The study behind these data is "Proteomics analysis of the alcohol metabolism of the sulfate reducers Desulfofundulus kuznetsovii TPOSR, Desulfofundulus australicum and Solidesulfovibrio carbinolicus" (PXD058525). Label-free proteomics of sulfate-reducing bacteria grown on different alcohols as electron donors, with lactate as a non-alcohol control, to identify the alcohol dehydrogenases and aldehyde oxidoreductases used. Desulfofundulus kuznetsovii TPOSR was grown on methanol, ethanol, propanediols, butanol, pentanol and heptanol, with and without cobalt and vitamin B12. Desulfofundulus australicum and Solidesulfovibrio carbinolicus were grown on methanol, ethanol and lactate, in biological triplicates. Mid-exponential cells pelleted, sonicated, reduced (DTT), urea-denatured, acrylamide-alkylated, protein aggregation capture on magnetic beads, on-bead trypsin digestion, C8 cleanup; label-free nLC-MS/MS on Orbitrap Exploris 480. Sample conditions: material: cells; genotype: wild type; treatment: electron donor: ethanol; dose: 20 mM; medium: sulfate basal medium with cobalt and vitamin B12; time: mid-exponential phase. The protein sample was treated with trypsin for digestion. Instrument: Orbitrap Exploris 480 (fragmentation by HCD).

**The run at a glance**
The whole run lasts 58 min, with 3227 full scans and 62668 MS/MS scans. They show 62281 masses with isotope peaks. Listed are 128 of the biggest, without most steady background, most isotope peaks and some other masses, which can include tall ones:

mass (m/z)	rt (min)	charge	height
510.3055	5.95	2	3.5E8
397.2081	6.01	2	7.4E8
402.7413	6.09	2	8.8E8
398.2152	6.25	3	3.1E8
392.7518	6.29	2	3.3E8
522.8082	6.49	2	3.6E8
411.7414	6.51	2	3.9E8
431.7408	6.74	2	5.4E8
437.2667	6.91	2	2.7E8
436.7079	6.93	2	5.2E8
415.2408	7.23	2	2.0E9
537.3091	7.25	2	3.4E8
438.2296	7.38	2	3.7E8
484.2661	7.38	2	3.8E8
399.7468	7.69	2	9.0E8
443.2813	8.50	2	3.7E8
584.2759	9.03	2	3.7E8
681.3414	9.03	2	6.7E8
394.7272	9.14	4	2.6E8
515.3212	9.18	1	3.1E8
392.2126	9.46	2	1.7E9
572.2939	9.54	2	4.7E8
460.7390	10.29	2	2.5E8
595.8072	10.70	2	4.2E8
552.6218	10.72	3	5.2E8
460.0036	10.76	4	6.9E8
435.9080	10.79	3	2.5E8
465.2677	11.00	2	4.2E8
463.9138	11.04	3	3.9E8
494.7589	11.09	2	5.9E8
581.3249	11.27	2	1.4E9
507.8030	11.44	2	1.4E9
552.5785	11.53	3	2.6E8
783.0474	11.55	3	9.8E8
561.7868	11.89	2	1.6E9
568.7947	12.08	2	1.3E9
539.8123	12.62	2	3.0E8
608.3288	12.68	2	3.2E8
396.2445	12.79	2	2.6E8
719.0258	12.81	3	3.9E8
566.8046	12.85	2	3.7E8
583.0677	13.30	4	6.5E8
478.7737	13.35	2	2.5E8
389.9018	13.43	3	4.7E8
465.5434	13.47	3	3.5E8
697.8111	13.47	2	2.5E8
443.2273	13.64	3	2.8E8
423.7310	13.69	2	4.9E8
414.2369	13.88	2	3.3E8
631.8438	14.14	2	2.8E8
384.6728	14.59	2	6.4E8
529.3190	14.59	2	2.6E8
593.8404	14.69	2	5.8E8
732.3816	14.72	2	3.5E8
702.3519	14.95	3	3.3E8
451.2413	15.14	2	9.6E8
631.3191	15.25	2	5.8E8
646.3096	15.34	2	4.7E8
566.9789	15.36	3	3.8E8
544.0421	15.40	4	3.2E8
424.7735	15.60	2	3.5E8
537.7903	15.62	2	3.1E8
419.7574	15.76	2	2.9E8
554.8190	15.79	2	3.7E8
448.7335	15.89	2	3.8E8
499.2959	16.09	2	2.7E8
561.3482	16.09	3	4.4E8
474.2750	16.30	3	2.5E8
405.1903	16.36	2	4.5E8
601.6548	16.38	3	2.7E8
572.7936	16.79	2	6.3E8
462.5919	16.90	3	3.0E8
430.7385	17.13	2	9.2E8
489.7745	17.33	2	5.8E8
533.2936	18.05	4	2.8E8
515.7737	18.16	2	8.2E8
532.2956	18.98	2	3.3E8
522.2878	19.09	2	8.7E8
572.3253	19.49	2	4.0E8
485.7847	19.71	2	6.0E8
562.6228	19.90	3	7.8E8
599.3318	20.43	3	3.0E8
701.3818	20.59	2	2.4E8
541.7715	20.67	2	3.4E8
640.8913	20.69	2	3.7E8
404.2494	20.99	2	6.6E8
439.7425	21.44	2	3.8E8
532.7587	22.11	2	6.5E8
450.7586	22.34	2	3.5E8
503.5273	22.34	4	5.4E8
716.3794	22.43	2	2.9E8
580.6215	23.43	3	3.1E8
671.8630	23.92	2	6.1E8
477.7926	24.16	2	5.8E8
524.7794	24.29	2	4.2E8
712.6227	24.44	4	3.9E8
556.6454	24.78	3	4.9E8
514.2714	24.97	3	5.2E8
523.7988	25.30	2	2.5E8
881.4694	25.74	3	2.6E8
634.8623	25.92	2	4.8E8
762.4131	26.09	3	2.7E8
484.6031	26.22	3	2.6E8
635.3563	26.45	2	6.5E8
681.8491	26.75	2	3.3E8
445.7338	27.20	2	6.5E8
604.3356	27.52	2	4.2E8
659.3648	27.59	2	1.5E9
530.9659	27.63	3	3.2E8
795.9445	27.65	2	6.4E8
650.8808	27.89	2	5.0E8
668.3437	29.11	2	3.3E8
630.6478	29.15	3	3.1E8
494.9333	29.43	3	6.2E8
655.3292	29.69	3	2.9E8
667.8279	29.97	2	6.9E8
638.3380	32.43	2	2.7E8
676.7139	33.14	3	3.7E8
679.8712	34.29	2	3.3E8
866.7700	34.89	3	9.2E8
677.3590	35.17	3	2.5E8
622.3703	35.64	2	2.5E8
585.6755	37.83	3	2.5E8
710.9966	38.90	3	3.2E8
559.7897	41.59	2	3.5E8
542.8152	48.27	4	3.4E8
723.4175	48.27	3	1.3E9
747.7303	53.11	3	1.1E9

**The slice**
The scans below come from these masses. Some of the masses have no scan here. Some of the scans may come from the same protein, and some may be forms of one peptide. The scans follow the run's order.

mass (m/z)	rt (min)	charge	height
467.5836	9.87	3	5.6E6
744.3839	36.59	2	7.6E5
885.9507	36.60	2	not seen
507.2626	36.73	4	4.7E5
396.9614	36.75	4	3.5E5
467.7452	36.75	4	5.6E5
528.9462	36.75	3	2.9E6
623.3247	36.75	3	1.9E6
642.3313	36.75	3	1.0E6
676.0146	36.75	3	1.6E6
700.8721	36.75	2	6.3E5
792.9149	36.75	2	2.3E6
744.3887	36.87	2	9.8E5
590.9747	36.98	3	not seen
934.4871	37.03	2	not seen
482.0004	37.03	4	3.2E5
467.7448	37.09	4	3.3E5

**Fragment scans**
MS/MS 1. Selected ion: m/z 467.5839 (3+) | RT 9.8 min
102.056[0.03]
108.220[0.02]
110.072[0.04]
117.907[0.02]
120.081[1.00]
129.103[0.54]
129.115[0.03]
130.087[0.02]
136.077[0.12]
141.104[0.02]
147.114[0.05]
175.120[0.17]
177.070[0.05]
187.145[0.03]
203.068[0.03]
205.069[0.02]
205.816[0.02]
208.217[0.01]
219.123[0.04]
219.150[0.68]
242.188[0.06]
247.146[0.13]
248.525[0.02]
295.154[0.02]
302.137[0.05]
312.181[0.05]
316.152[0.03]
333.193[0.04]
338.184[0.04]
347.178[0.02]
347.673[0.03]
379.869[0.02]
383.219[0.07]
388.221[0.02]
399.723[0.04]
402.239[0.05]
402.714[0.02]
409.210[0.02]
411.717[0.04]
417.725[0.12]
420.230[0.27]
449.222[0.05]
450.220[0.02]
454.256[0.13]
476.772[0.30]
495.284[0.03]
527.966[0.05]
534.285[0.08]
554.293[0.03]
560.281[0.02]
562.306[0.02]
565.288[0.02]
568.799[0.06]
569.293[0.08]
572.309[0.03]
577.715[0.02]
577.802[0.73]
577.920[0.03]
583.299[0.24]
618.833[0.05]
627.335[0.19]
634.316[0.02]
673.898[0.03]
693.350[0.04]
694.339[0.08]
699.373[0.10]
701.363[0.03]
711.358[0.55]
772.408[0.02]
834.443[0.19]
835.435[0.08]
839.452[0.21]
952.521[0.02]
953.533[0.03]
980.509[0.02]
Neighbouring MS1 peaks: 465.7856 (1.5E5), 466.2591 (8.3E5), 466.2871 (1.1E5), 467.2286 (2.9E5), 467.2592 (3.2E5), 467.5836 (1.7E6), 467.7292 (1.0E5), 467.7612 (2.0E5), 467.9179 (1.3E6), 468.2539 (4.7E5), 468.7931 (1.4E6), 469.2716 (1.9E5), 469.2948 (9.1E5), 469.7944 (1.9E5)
ID: FVSDIKQEAAHR
Match probability: 99%
Marked peaks:
y1 175.120
y2 312.181
y3 383.219
y4 454.256
y5 583.299
y6 711.358
y7 839.452
y7^2 420.230
y8^2 476.772
y9^2 534.285
y10^2 577.802
y11^2 627.335
b2 247.146
y2-17 295.154
y5-18 565.288
y6-18 693.350
y6-17 694.339
y6-18^2 347.178
y6-17^2 347.673
y7-17^2 411.717
y10-18^2 568.799
y10-17^2 569.293
a2 219.150
int. SD 203.068
int. IK 242.188
int. VSD 302.137
int. SDI 316.152
imm(E) 102.056
imm(H) 110.072
imm(F) 120.081
imm(R) 129.115

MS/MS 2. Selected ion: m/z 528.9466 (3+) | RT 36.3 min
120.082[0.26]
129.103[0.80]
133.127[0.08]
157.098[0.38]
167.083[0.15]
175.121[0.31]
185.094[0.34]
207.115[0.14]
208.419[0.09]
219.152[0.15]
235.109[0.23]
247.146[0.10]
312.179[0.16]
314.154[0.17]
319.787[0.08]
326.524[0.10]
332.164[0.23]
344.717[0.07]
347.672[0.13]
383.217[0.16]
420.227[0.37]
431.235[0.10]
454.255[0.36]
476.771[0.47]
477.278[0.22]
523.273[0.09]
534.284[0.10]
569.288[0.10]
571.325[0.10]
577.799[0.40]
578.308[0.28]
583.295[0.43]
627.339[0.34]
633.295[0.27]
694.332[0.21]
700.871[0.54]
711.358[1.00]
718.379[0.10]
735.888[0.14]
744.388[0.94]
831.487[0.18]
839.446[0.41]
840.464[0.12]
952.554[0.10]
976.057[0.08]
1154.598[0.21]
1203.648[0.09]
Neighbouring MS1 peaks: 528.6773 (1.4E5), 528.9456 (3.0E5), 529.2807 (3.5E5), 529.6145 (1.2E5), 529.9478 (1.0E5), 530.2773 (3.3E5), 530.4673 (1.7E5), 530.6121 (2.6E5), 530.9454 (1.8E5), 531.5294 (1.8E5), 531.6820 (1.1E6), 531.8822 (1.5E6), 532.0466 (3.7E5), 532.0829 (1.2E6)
Against scan 1, the neutral mass is about 184.09 Da heavier. Shared peaks include that scan's y5, y6, y7, y7^2, y8^2, y9^2, y10^2 and y11^2. Shifted by that mass: scan 1's b2 to 431.235 (b4 here).
ID: PSFVSDIKQEAAHR
Match probability: 99%
Marked peaks:
y1 175.121
y2 312.179
y3 383.217
y4 454.255
y5 583.295
y6 711.358
y7 839.446
y7^2 420.227
y8 952.554
y8^2 476.771
y9^2 534.284
y10 1154.598
y10^2 577.799
y11^2 627.339
y12^2 700.871
y13^2 744.388
b2 185.094
b3 332.164
b4 431.235
b6 633.295
y6-17 694.332
y6-17^2 347.672
y10-17^2 569.288
y13-17^2 735.888
b2-18 167.083
b3-18 314.154
a2 157.098
precursor-17^3 523.273
int. SF-28 207.115
int. FV-28 219.152
int. SF 235.109
int. FV 247.146
imm(F) 120.082

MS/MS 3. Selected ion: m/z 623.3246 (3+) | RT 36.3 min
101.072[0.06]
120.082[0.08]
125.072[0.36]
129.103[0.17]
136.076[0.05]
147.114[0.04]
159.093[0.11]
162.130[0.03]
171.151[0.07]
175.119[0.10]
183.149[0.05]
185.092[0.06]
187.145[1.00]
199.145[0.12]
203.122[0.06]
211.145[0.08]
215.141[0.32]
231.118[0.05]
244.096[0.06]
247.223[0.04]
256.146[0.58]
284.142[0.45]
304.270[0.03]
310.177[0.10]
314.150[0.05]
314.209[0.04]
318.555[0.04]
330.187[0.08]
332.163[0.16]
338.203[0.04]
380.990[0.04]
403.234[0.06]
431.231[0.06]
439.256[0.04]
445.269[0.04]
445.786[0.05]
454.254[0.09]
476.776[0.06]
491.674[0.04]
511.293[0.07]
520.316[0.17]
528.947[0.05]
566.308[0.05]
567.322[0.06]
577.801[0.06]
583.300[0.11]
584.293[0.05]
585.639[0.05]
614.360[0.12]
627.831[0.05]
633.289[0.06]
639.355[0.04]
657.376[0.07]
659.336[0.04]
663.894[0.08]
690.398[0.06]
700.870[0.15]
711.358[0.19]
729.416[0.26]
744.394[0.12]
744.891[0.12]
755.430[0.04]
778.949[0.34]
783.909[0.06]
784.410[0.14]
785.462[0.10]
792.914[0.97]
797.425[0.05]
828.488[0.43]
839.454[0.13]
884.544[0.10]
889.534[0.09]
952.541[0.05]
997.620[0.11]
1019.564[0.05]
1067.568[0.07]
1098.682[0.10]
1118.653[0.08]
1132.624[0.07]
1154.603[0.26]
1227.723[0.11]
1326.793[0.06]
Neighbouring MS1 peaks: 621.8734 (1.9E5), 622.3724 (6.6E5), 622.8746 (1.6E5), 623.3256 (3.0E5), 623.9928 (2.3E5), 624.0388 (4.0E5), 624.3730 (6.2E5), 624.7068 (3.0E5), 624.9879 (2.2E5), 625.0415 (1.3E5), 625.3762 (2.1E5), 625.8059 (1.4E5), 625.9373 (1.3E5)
Relative to scan 2, the neutral mass is about 283.13 Da heavier. The two peak together, so the shorter may have broken off the longer in the ion source. Shared peaks include that scan's y6, y7, y8, y8^2, y10, y10^2, y12^2 and y13^2.
ID: PWPSFVSDIKQEAAHR
Match probability: 99%
Marked peaks:
y1 175.119
y4 454.254
y5 583.300
y6 711.358
y7 839.454
y8 952.541
y8^2 476.776
y9 1067.568
y10 1154.603
y10^2 577.801
y12^2 700.870
y13^2 744.394
y14^2 792.914
y14^3 528.947
b2 284.142
y14-18^2 783.909
y14-17^2 784.410
a2 256.146
int. PSF-18 314.150
int. PSF 332.163
int. PSFV 431.231
int. PSFVSD 633.289
imm(Q) 101.072
imm(F) 120.082
imm(W) 159.093
y13^2 iso1 744.891

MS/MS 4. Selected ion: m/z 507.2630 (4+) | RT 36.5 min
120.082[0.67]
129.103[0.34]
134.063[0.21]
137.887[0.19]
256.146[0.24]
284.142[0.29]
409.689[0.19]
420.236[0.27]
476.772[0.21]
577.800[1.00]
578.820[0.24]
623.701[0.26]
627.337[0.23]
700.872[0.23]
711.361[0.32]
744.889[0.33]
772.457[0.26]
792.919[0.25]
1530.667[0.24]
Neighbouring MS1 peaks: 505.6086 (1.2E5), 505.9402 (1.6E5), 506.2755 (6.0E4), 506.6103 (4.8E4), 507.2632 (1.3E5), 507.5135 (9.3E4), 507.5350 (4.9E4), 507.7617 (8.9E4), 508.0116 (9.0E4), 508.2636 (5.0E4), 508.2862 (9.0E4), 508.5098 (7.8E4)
Compared with scan 3, this peptide measures about 158.07 Da heavier. The two peak together, so the shorter may have broken off the longer in the ion source. Shared peaks include scan 3's y6, y8^2, y10^2, y12^2 and y14^2.
ID: TGPWPSFVSDIKQEAAHR
Match probability: 90%
Marked peaks:
y6 711.361
y7^2 420.236
y8^2 476.772
y10^2 577.800
y11^2 627.337
y12^2 700.872
y14^2 792.919
int. PW-28 256.146
int. PW 284.142
imm(F) 120.082

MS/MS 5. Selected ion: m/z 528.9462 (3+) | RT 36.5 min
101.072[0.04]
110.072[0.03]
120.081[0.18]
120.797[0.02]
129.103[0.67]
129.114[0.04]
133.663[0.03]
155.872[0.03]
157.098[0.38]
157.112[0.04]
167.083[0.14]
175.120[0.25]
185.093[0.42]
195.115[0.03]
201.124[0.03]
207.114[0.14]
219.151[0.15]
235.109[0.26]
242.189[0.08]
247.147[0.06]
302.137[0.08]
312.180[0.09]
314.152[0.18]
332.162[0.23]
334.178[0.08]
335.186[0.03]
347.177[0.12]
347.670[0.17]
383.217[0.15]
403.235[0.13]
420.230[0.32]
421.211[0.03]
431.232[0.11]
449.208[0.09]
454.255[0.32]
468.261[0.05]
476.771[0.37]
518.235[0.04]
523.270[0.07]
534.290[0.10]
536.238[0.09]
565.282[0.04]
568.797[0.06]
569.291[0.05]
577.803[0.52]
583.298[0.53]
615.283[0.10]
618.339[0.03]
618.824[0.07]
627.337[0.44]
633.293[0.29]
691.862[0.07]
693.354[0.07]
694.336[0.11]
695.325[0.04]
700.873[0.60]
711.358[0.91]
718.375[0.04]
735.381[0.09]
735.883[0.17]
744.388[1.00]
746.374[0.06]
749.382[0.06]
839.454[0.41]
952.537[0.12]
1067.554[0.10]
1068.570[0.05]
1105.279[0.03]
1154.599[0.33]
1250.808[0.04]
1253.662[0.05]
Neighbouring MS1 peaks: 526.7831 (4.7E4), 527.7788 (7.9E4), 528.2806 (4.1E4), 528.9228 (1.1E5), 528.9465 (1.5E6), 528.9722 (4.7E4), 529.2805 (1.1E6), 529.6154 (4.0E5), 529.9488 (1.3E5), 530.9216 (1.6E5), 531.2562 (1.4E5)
Same precursor as scan 2 and at about the same time. The peaks in common include that scan's y8, y8^2, y9^2, y10, y10^2, y11^2, y12^2 and y13^2.
ID: PSFVSDIKQEAAHR
Match probability: 99%
Marked peaks:
y1 175.120
y2 312.180
y3 383.217
y4 454.255
y5 583.298
y6 711.358
y7 839.454
y7^2 420.230
y8 952.537
y8^2 476.771
y9^2 534.290
y10 1154.599
y10^2 577.803
y11 1253.662
y11^2 627.337
y12^2 700.873
y13^2 744.388
b2 185.093
b3 332.162
b4 431.232
b6 633.293
b7 746.374
y5-18 565.282
y6-17 694.336
y6-18^2 347.177
y6-17^2 347.670
y8-17^2 468.261
y10-18^2 568.797
y10-17^2 569.291
y11-17^2 618.824
y12-18^2 691.862
y13-18^2 735.381
b2-18 167.083
b3-18 314.152
b6-18 615.283
a2 157.098
a4 403.235
precursor-17^3 523.270
int. SF-28 207.114
int. FV-28 219.151
int. SF 235.109
int. IK 242.189
int. FV 247.147
int. VSD 302.137
int. SFV 334.178
int. SFVS 421.211
int. FVSD 449.208
imm(Q) 101.072
imm(H) 110.072
imm(F) 120.081
imm(R) 129.114

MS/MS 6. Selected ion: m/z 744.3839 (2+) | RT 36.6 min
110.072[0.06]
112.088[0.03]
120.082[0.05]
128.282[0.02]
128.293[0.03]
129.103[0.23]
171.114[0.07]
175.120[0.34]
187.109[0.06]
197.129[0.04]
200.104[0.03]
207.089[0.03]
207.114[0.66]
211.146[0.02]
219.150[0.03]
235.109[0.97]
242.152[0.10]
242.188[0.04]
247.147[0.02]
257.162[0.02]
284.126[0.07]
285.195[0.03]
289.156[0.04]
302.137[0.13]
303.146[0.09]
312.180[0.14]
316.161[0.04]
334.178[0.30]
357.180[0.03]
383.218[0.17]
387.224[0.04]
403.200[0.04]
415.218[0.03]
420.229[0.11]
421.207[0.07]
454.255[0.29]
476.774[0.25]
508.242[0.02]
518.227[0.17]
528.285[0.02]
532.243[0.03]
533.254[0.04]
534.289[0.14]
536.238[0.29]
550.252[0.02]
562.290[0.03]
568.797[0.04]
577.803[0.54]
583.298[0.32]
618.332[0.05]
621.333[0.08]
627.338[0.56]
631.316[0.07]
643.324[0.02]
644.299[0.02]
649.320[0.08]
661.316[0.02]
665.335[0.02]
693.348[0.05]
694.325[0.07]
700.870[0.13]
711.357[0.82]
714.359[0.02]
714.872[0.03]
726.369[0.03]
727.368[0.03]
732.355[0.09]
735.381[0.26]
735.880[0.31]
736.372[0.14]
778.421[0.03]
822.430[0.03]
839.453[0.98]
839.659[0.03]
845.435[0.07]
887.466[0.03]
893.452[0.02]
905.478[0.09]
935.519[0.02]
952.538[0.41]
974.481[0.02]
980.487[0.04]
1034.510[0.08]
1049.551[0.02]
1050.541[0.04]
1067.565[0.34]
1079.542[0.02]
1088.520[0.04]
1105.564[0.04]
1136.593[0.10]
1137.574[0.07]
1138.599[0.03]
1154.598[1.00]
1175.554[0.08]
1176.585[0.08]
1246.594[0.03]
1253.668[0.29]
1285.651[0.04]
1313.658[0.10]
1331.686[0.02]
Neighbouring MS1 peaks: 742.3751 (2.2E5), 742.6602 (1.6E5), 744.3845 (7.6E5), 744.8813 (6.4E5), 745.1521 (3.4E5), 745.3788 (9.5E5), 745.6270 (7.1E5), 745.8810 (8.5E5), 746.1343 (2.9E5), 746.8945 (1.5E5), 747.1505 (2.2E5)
Against scan 1, this peptide measures about 87.02 Da heavier. The peaks in common include that scan's y5, y6, y7, y7^2, y8^2, y9^2, y10^2 and y11^2. Shifted by that mass: that scan's b2 to 334.178 (b3 here).
ID: SFVSDIKQEAAHR
Match probability: 90%
Marked peaks:
y1 175.120
y2 312.180
y3 383.218
y4 454.255
y5 583.298
y6 711.357
y7 839.453
y7^2 420.229
y8 952.538
y8^2 476.774
y9 1067.565
y9^2 534.289
y10 1154.598
y10^2 577.803
y11 1253.668
y11^2 627.338
y12^2 700.870
b2 235.109
b3 334.178
b4 421.207
b5 536.238
b6 649.320
b8 905.478
b10 1105.564
b11 1176.585
b12 1313.658
y6-18 693.348
y6-17 694.325
y7-17 822.430
y8-17 935.519
y9-18 1049.551
y9-17 1050.541
y10-18 1136.593
y10-17 1137.574
y10-18^2 568.797
y11-18^2 618.332
b4-18 403.200
b5-18 518.227
b6-18 631.316
b8-18 887.466
a2 207.114
a5 508.242
precursor-18^2 735.381
precursor-17^2 735.880
int. VS 187.109
int. FV-28 219.150
int. IK 242.188
int. FV 247.147
int. KQ 257.162
int. VSD-18 284.126
int. VSD 302.137
int. VSDI 415.218
imm(H) 110.072
imm(R-17) 112.088
imm(F) 120.082

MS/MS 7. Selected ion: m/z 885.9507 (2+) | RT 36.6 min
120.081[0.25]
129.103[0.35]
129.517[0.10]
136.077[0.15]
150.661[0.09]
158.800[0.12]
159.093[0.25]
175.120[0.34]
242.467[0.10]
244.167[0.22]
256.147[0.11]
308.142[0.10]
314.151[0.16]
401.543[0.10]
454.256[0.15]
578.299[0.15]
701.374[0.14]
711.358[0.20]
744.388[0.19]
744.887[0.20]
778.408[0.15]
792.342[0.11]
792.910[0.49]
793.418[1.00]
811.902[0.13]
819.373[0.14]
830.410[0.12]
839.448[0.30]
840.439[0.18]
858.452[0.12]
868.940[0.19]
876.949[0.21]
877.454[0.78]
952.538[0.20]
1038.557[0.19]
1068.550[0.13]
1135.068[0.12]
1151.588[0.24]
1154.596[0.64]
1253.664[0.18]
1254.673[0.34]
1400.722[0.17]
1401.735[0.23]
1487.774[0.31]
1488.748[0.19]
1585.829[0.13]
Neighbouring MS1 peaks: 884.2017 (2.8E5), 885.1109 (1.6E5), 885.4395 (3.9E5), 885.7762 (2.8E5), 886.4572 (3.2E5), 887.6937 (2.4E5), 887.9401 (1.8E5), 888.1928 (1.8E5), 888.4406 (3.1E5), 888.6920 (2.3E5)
Relative to scan 3, the neutral mass is about 97.07 Da lighter. The peaks in common include that scan's y1, y4, y6, y7, y8, y10, y13^2 and y14^2.
ID: WPSFVSDIKQEAAHR
Match probability: 99%
Marked peaks:
y1 175.120
y4 454.256
y6 711.358
y7 839.448
y8 952.538
y10 1154.596
y11 1253.664
y13 1487.774
y13^2 744.388
y14^2 792.910
b7 819.373
a2 256.147
precursor-18^2 876.949
imm(F) 120.081
imm(W) 159.093
y13^2 iso1 744.887

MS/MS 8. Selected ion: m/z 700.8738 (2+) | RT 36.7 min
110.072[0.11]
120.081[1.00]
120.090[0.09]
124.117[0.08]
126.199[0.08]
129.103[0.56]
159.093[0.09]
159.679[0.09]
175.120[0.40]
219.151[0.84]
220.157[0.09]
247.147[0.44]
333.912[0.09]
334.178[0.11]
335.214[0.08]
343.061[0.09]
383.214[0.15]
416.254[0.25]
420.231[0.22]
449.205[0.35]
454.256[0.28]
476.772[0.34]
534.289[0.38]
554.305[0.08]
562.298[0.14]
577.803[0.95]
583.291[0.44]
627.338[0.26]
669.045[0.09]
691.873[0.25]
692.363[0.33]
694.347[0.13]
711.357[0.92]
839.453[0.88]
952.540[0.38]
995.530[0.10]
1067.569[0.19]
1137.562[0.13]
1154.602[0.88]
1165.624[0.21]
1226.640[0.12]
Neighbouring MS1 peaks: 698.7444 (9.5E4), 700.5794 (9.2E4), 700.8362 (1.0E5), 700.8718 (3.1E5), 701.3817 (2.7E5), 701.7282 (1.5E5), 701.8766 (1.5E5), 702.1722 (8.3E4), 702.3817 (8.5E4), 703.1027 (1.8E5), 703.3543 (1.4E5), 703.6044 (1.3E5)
Same neutral mass as scan 1, in a different charge state, but 27 min later. Shared peaks include that scan's y5, y6, y7, y7^2, y8^2, y9^2, y10^2 and y11^2.
ID: FVSDIKQEAAHR
Match probability: 99%
Marked peaks:
y1 175.120
y3 383.214
y4 454.256
y5 583.291
y6 711.357
y7 839.453
y7^2 420.231
y8 952.540
y8^2 476.772
y9 1067.569
y9^2 534.289
y10 1154.602
y10^2 577.803
y11^2 627.338
b2 247.147
b3 334.178
b4 449.205
b5 562.298
b11 1226.640
y10-17 1137.562
a2 219.151
precursor-18^2 691.873
precursor-17^2 692.363
imm(H) 110.072
imm(F) 120.081
a2 iso1 220.157

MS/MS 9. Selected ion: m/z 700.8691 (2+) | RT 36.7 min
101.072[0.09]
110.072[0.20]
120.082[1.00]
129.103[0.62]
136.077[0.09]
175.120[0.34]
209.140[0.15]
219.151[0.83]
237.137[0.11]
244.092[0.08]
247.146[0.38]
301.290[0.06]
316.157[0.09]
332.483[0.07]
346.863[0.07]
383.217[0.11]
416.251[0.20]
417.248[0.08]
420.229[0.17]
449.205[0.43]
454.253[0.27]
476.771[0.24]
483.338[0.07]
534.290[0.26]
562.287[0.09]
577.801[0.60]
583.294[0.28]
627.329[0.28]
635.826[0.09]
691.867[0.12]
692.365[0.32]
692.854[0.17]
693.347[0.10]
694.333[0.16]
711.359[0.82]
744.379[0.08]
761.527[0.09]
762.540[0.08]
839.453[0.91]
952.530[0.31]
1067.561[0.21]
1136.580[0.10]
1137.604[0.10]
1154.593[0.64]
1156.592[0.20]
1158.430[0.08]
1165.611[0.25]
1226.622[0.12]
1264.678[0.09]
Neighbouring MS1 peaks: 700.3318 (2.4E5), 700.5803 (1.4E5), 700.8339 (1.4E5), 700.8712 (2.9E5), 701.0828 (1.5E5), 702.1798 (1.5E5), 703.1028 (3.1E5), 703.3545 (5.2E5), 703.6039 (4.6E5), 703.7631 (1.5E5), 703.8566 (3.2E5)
Same neutral mass as scan 1, in a different charge state, but 27 min later. Recurring here: scan 1's y5, y6, y7, y7^2, y8^2, y9^2, y10^2 and y11^2.
ID: FVSDIKQEAAHR
Match probability: 99%
Marked peaks:
y1 175.120
y3 383.217
y4 454.253
y5 583.294
y6 711.359
y7 839.453
y7^2 420.229
y8 952.530
y8^2 476.771
y9 1067.561
y9^2 534.290
y10 1154.593
y10^2 577.801
y11^2 627.329
b2 247.146
b4 449.205
b5 562.287
b11 1226.622
y6-18 693.347
y6-17 694.333
y10-18 1136.580
a2 219.151
precursor-18^2 691.867
precursor-17^2 692.365
imm(Q) 101.072
imm(H) 110.072
imm(F) 120.082

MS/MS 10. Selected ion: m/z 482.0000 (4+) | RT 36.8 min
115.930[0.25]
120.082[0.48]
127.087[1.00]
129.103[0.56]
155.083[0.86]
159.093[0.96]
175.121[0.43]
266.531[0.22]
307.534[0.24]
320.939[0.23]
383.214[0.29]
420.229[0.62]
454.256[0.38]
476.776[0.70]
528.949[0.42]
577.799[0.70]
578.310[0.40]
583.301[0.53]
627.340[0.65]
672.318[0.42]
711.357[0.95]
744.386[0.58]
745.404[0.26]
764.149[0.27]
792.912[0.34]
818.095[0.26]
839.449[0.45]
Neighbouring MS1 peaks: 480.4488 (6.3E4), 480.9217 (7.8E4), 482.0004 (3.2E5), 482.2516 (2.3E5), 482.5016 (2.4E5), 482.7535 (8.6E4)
Compared with scan 3, the neutral mass is about 57.02 Da heavier. Recurring here: scan 3's y5, y6, y7, y8^2, y10^2, y13^2, y14^2 and y14^3.
ID: GPWPSFVSDIKQEAAHR
Match probability: 99%
Marked peaks:
y1 175.121
y3 383.214
y4 454.256
y5 583.301
y6 711.357
y7 839.449
y7^2 420.229
y8^2 476.776
y10^2 577.799
y11^2 627.340
y13^2 744.386
y14^2 792.912
y14^3 528.949
b2 155.083
b6 672.318
a2 127.087
imm(F) 120.082
imm(W) 159.093

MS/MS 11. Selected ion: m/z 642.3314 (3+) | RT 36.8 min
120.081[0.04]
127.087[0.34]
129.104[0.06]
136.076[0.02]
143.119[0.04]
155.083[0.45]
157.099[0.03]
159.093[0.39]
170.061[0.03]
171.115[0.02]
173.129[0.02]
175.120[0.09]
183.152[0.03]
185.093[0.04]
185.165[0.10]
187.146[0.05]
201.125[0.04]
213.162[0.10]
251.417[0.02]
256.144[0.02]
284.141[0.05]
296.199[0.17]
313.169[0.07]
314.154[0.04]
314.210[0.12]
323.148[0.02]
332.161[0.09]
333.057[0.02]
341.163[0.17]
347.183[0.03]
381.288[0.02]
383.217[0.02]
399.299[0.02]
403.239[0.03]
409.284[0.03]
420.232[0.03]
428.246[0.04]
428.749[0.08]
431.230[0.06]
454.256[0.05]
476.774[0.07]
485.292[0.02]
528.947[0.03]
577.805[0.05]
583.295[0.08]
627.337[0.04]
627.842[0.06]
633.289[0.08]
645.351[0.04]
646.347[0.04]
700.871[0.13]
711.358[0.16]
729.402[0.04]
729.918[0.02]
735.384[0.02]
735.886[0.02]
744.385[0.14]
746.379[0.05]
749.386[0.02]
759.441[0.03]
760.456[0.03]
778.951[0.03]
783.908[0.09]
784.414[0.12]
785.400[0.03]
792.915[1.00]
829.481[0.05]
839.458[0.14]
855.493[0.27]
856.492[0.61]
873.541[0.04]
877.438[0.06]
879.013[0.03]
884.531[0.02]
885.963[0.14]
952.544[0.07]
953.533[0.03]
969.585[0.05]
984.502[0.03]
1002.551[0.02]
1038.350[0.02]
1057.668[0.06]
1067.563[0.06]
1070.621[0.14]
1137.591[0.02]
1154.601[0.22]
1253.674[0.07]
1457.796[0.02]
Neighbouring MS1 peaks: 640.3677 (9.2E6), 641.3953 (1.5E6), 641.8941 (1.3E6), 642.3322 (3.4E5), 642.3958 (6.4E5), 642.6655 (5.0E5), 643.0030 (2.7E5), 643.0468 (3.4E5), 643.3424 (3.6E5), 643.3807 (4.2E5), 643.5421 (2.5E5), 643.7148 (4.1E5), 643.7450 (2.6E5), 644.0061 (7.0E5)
Same neutral mass as scan 10, at another charge and at about the same time. The peaks in common include scan 10's y7, y7^2, y8^2, y10^2, y11^2, y13^2, y14^2 and y14^3.
ID: GPWPSFVSDIKQEAAHR
Match probability: 99%
Marked peaks:
y1 175.120
y3 383.217
y4 454.256
y5 583.295
y6 711.358
y7 839.458
y7^2 420.232
y8 952.544
y8^2 476.774
y9 1067.563
y10 1154.601
y10^2 577.805
y11 1253.674
y11^2 627.337
y12^2 700.871
y13^2 744.385
y14^2 792.915
y14^3 528.947
y15^2 885.963
b2 155.083
b3 341.163
y6-18^2 347.183
y13-18^2 735.384
y13-17^2 735.886
y14-18^2 783.908
y14-17^2 784.414
y15-17^2 877.438
b3-18 323.148
a2 127.087
a3 313.169
int. PS-28 157.099
int. PS 185.093
int. PW-28 256.144
int. PW 284.141
int. PSF-18 314.154
int. PSF 332.161
int. PSFV 431.230
int. PSFVSD 633.289
imm(F) 120.081
imm(W) 159.093
y11^2 iso1 627.842

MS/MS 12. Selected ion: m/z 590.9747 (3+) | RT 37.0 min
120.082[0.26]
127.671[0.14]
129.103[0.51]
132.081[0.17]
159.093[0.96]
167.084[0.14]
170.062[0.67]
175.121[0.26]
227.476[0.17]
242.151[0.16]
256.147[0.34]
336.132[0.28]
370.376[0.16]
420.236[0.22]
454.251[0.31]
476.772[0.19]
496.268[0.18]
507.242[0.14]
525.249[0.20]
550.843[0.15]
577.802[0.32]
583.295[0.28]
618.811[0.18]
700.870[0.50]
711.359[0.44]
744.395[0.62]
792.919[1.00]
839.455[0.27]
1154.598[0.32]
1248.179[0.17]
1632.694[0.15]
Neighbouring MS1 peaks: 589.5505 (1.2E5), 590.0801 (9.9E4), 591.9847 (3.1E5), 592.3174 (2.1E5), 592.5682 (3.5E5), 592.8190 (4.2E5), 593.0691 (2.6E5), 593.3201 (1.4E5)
Same neutral mass as scan 7, in a different charge state and at about the same time. Shared peaks include scan 7's y1, y4, y6, y7, y10, y13^2 and y14^2.
ID: WPSFVSDIKQEAAHR
Match probability: 99%
Marked peaks:
y1 175.121
y4 454.251
y5 583.295
y6 711.359
y7 839.455
y7^2 420.236
y8^2 476.772
y10 1154.598
y10^2 577.802
y12^2 700.870
y13^2 744.395
y14^2 792.919
a2 256.147
imm(F) 120.082
imm(W) 159.093

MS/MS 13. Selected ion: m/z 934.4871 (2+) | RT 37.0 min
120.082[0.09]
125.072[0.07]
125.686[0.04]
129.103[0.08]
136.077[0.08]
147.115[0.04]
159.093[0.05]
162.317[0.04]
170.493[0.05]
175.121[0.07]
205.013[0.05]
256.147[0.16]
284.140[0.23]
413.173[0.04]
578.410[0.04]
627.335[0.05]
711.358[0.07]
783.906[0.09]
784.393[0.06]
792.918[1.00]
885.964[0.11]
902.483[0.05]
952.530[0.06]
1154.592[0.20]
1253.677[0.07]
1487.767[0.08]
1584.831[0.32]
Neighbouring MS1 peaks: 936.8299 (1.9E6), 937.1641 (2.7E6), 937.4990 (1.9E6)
Same neutral mass as scan 3, at another charge. Shared peaks include scan 3's b2, y1, y6, y8, y10 and y14^2.
ID: PWPSFVSDIKQEAAHR
Match probability: 99%
Marked peaks:
y1 175.121
y6 711.358
y8 952.530
y10 1154.592
y11 1253.677
y11^2 627.335
y13 1487.767
y14 1584.831
y14^2 792.918
y15^2 885.964
b2 284.140
y14-18^2 783.906
y14-17^2 784.393
a2 256.147
imm(F) 120.082
imm(W) 159.093

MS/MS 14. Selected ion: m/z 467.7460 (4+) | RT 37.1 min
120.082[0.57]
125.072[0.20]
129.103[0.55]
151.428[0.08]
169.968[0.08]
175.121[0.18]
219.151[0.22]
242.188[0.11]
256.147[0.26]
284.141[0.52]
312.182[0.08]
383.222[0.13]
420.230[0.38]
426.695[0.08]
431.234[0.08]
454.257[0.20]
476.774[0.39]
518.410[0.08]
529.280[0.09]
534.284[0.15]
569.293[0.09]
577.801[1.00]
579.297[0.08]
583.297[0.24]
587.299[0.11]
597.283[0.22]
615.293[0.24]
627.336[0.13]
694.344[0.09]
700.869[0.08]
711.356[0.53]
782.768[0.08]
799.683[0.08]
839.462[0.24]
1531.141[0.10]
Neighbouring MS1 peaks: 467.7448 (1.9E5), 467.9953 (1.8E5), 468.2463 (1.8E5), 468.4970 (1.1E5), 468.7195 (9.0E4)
Same neutral mass as scan 3, in a different charge state. Shared peaks include that scan's y1, y4, y5, y6, y7, y8^2, y10^2 and y12^2.
ID: PWPSFVSDIKQEAAHR
Match probability: 99%
Marked peaks:
y1 175.121
y2 312.182
y3 383.222
y4 454.257
y5 583.297
y6 711.356
y7 839.462
y7^2 420.230
y8^2 476.774
y9^2 534.284
y10^2 577.801
y11^2 627.336
y12^2 700.869
b2 284.141
b5 615.293
b10^2 579.297
y6-17 694.344
y10-17^2 569.293
b5-18 597.283
a2 256.147
a5 587.299
int. IK 242.188
int. PSFV 431.234
imm(F) 120.082

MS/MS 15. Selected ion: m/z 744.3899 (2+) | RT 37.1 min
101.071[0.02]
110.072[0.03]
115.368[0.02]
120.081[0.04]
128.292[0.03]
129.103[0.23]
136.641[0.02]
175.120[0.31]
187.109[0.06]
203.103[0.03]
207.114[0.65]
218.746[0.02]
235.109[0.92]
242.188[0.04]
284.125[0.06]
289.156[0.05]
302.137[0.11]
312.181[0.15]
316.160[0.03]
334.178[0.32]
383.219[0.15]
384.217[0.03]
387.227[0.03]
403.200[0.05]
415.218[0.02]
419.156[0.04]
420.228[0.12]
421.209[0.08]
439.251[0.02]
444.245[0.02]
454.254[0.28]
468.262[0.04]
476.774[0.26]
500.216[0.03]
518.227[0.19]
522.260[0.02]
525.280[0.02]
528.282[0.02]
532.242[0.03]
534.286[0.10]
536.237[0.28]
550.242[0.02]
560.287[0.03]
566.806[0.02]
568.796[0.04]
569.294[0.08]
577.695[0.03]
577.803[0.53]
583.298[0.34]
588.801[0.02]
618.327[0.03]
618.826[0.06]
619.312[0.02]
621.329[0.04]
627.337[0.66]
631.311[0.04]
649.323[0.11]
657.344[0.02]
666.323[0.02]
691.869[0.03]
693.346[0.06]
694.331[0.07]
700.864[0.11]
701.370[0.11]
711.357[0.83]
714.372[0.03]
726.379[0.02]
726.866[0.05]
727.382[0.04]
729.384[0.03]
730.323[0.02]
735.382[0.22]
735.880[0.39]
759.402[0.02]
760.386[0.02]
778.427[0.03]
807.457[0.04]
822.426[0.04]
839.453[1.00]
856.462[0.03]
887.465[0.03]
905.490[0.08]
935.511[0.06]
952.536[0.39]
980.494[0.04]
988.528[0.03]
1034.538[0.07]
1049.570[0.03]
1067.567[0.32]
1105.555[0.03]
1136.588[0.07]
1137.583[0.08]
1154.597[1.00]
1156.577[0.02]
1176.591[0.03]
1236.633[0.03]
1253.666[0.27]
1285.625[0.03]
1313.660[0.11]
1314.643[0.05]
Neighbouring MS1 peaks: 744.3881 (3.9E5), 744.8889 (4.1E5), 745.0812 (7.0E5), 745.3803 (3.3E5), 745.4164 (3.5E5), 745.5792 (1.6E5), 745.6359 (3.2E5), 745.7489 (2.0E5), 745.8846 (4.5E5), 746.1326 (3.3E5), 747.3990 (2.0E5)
The same precursor as scan 6 and at about the same time. Shared peaks include that scan's y8, y8^2, y9, y9^2, y10, y10^2, y11 and y11^2.
ID: SFVSDIKQEAAHR
Match probability: 99%
Marked peaks:
y1 175.120
y2 312.181
y3 383.219
y4 454.254
y5 583.298
y6 711.357
y7 839.453
y7^2 420.228
y8 952.536
y8^2 476.774
y9 1067.567
y9^2 534.286
y10 1154.597
y10^2 577.803
y11 1253.666
y11^2 627.337
b2 235.109
b3 334.178
b4 421.209
b5 536.237
b6 649.323
b10 1105.555
b11 1176.591
b11^2 588.801
b12 1313.660
y6-18 693.346
y6-17 694.331
y7-17 822.426
y8-17 935.511
y8-17^2 468.262
y9-18^2 525.280
y10-18 1136.588
y10-18^2 568.796
y10-17^2 569.294
y11-17 1236.633
y11-18^2 618.327
y11-17^2 618.826
y12-18^2 691.869
b4-18 403.200
b5-18 518.227
b6-18 631.311
b7-18 759.402
b7-17 760.386
b8-18 887.465
a2 207.114
a6 621.329
precursor-18^2 735.382
precursor-17^2 735.880
int. VS 187.109
int. IK 242.188
int. VSD-18 284.125
int. VSD 302.137
int. VSDI 415.218
int. SDIK 444.245
imm(Q) 101.071
imm(H) 110.072
imm(F) 120.081
y10-18 iso1 1137.583

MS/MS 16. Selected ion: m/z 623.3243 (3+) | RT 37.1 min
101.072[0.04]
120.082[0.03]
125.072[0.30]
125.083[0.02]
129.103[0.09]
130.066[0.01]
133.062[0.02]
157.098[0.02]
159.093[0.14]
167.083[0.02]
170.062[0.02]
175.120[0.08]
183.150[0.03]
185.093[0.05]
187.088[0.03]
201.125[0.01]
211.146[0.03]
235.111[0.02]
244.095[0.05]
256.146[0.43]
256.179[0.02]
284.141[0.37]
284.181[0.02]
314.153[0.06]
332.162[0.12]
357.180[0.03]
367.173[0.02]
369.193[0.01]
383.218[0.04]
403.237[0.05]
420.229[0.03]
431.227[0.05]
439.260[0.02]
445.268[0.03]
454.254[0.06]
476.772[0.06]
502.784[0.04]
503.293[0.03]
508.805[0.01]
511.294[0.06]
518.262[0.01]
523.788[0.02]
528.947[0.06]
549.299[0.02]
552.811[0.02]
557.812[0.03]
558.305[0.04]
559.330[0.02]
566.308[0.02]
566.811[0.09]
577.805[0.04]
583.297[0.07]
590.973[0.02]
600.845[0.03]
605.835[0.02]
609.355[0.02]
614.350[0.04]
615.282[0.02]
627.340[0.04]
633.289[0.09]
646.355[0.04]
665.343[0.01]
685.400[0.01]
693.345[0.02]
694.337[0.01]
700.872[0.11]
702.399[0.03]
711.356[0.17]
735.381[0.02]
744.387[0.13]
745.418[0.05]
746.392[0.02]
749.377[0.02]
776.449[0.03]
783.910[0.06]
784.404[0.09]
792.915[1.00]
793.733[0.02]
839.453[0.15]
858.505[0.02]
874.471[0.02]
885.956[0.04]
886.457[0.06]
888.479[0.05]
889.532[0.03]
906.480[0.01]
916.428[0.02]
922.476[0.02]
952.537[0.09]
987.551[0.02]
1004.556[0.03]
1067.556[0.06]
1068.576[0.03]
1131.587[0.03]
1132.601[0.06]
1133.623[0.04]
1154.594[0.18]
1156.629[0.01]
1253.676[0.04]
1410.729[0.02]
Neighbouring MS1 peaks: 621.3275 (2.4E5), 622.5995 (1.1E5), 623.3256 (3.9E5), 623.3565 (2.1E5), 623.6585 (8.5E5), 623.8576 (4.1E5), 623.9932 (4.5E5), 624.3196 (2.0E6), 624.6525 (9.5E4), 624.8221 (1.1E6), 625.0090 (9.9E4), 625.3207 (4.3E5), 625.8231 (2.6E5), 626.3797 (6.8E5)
The same precursor as scan 3. Shared peaks include scan 3's y8^2, y9, y10, y10^2, y12^2, y13^2, y14^2 and y14^3.
ID: PWPSFVSDIKQEAAHR
Match probability: 99%
Marked peaks:
y1 175.120
y3 383.218
y4 454.254
y5 583.297
y6 711.356
y7 839.453
y7^2 420.229
y8 952.537
y8^2 476.772
y9 1067.556
y10 1154.594
y10^2 577.805
y11 1253.676
y11^2 627.340
y12^2 700.872
y13^2 744.387
y14^2 792.915
y14^3 528.947
y15^2 885.956
y15^3 590.973
b2 284.141
b8 916.428
y6-18 693.345
y6-17 694.337
y13-18^2 735.381
y14-18^2 783.910
y14-17^2 784.404
a2 256.146
int. PS-28 157.098
int. PS-18 167.083
int. PS 185.093
int. SF 235.111
int. PSF-18 314.153
int. PSF 332.162
int. PSFVS 518.262
int. PSFVSD 633.289
imm(Q) 101.072
imm(F) 120.082
imm(W) 159.093
y15^2 iso1 886.457

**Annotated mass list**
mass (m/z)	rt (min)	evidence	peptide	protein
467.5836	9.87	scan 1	FVSDIKQEAAHR	dsrA
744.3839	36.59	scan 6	SFVSDIKQEAAHR	dsrA
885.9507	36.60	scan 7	WPSFVSDIKQEAAHR	dsrA
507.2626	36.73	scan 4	TGPWPSFVSDIKQEAAHR	dsrA
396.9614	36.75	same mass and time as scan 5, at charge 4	PSFVSDIKQEAAHR	dsrA
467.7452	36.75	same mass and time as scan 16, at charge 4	PWPSFVSDIKQEAAHR	dsrA
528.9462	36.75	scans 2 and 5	PSFVSDIKQEAAHR	dsrA
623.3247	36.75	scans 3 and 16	PWPSFVSDIKQEAAHR	dsrA
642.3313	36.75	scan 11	GPWPSFVSDIKQEAAHR	dsrA
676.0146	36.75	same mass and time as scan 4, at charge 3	TGPWPSFVSDIKQEAAHR	dsrA
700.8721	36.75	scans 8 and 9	FVSDIKQEAAHR	dsrA
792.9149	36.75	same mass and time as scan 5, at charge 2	PSFVSDIKQEAAHR	dsrA
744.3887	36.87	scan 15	SFVSDIKQEAAHR	dsrA
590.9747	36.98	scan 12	WPSFVSDIKQEAAHR	dsrA
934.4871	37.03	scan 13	PWPSFVSDIKQEAAHR	dsrA
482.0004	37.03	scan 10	GPWPSFVSDIKQEAAHR	dsrA
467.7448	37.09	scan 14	PWPSFVSDIKQEAAHR	dsrA

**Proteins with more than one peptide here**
- Scans 1, 2, 3, 4, 5, 6, 7, 8, 9, 10, 11, 12, 13, 14, 15 and 16: 7 peptides of Dissimilatory-type sulfite reductase subunit alpha (dsrA, A0A4P6I528, Solidesulfovibrio carbinolicus). These scans cover residues 14-31 of its 437 residues.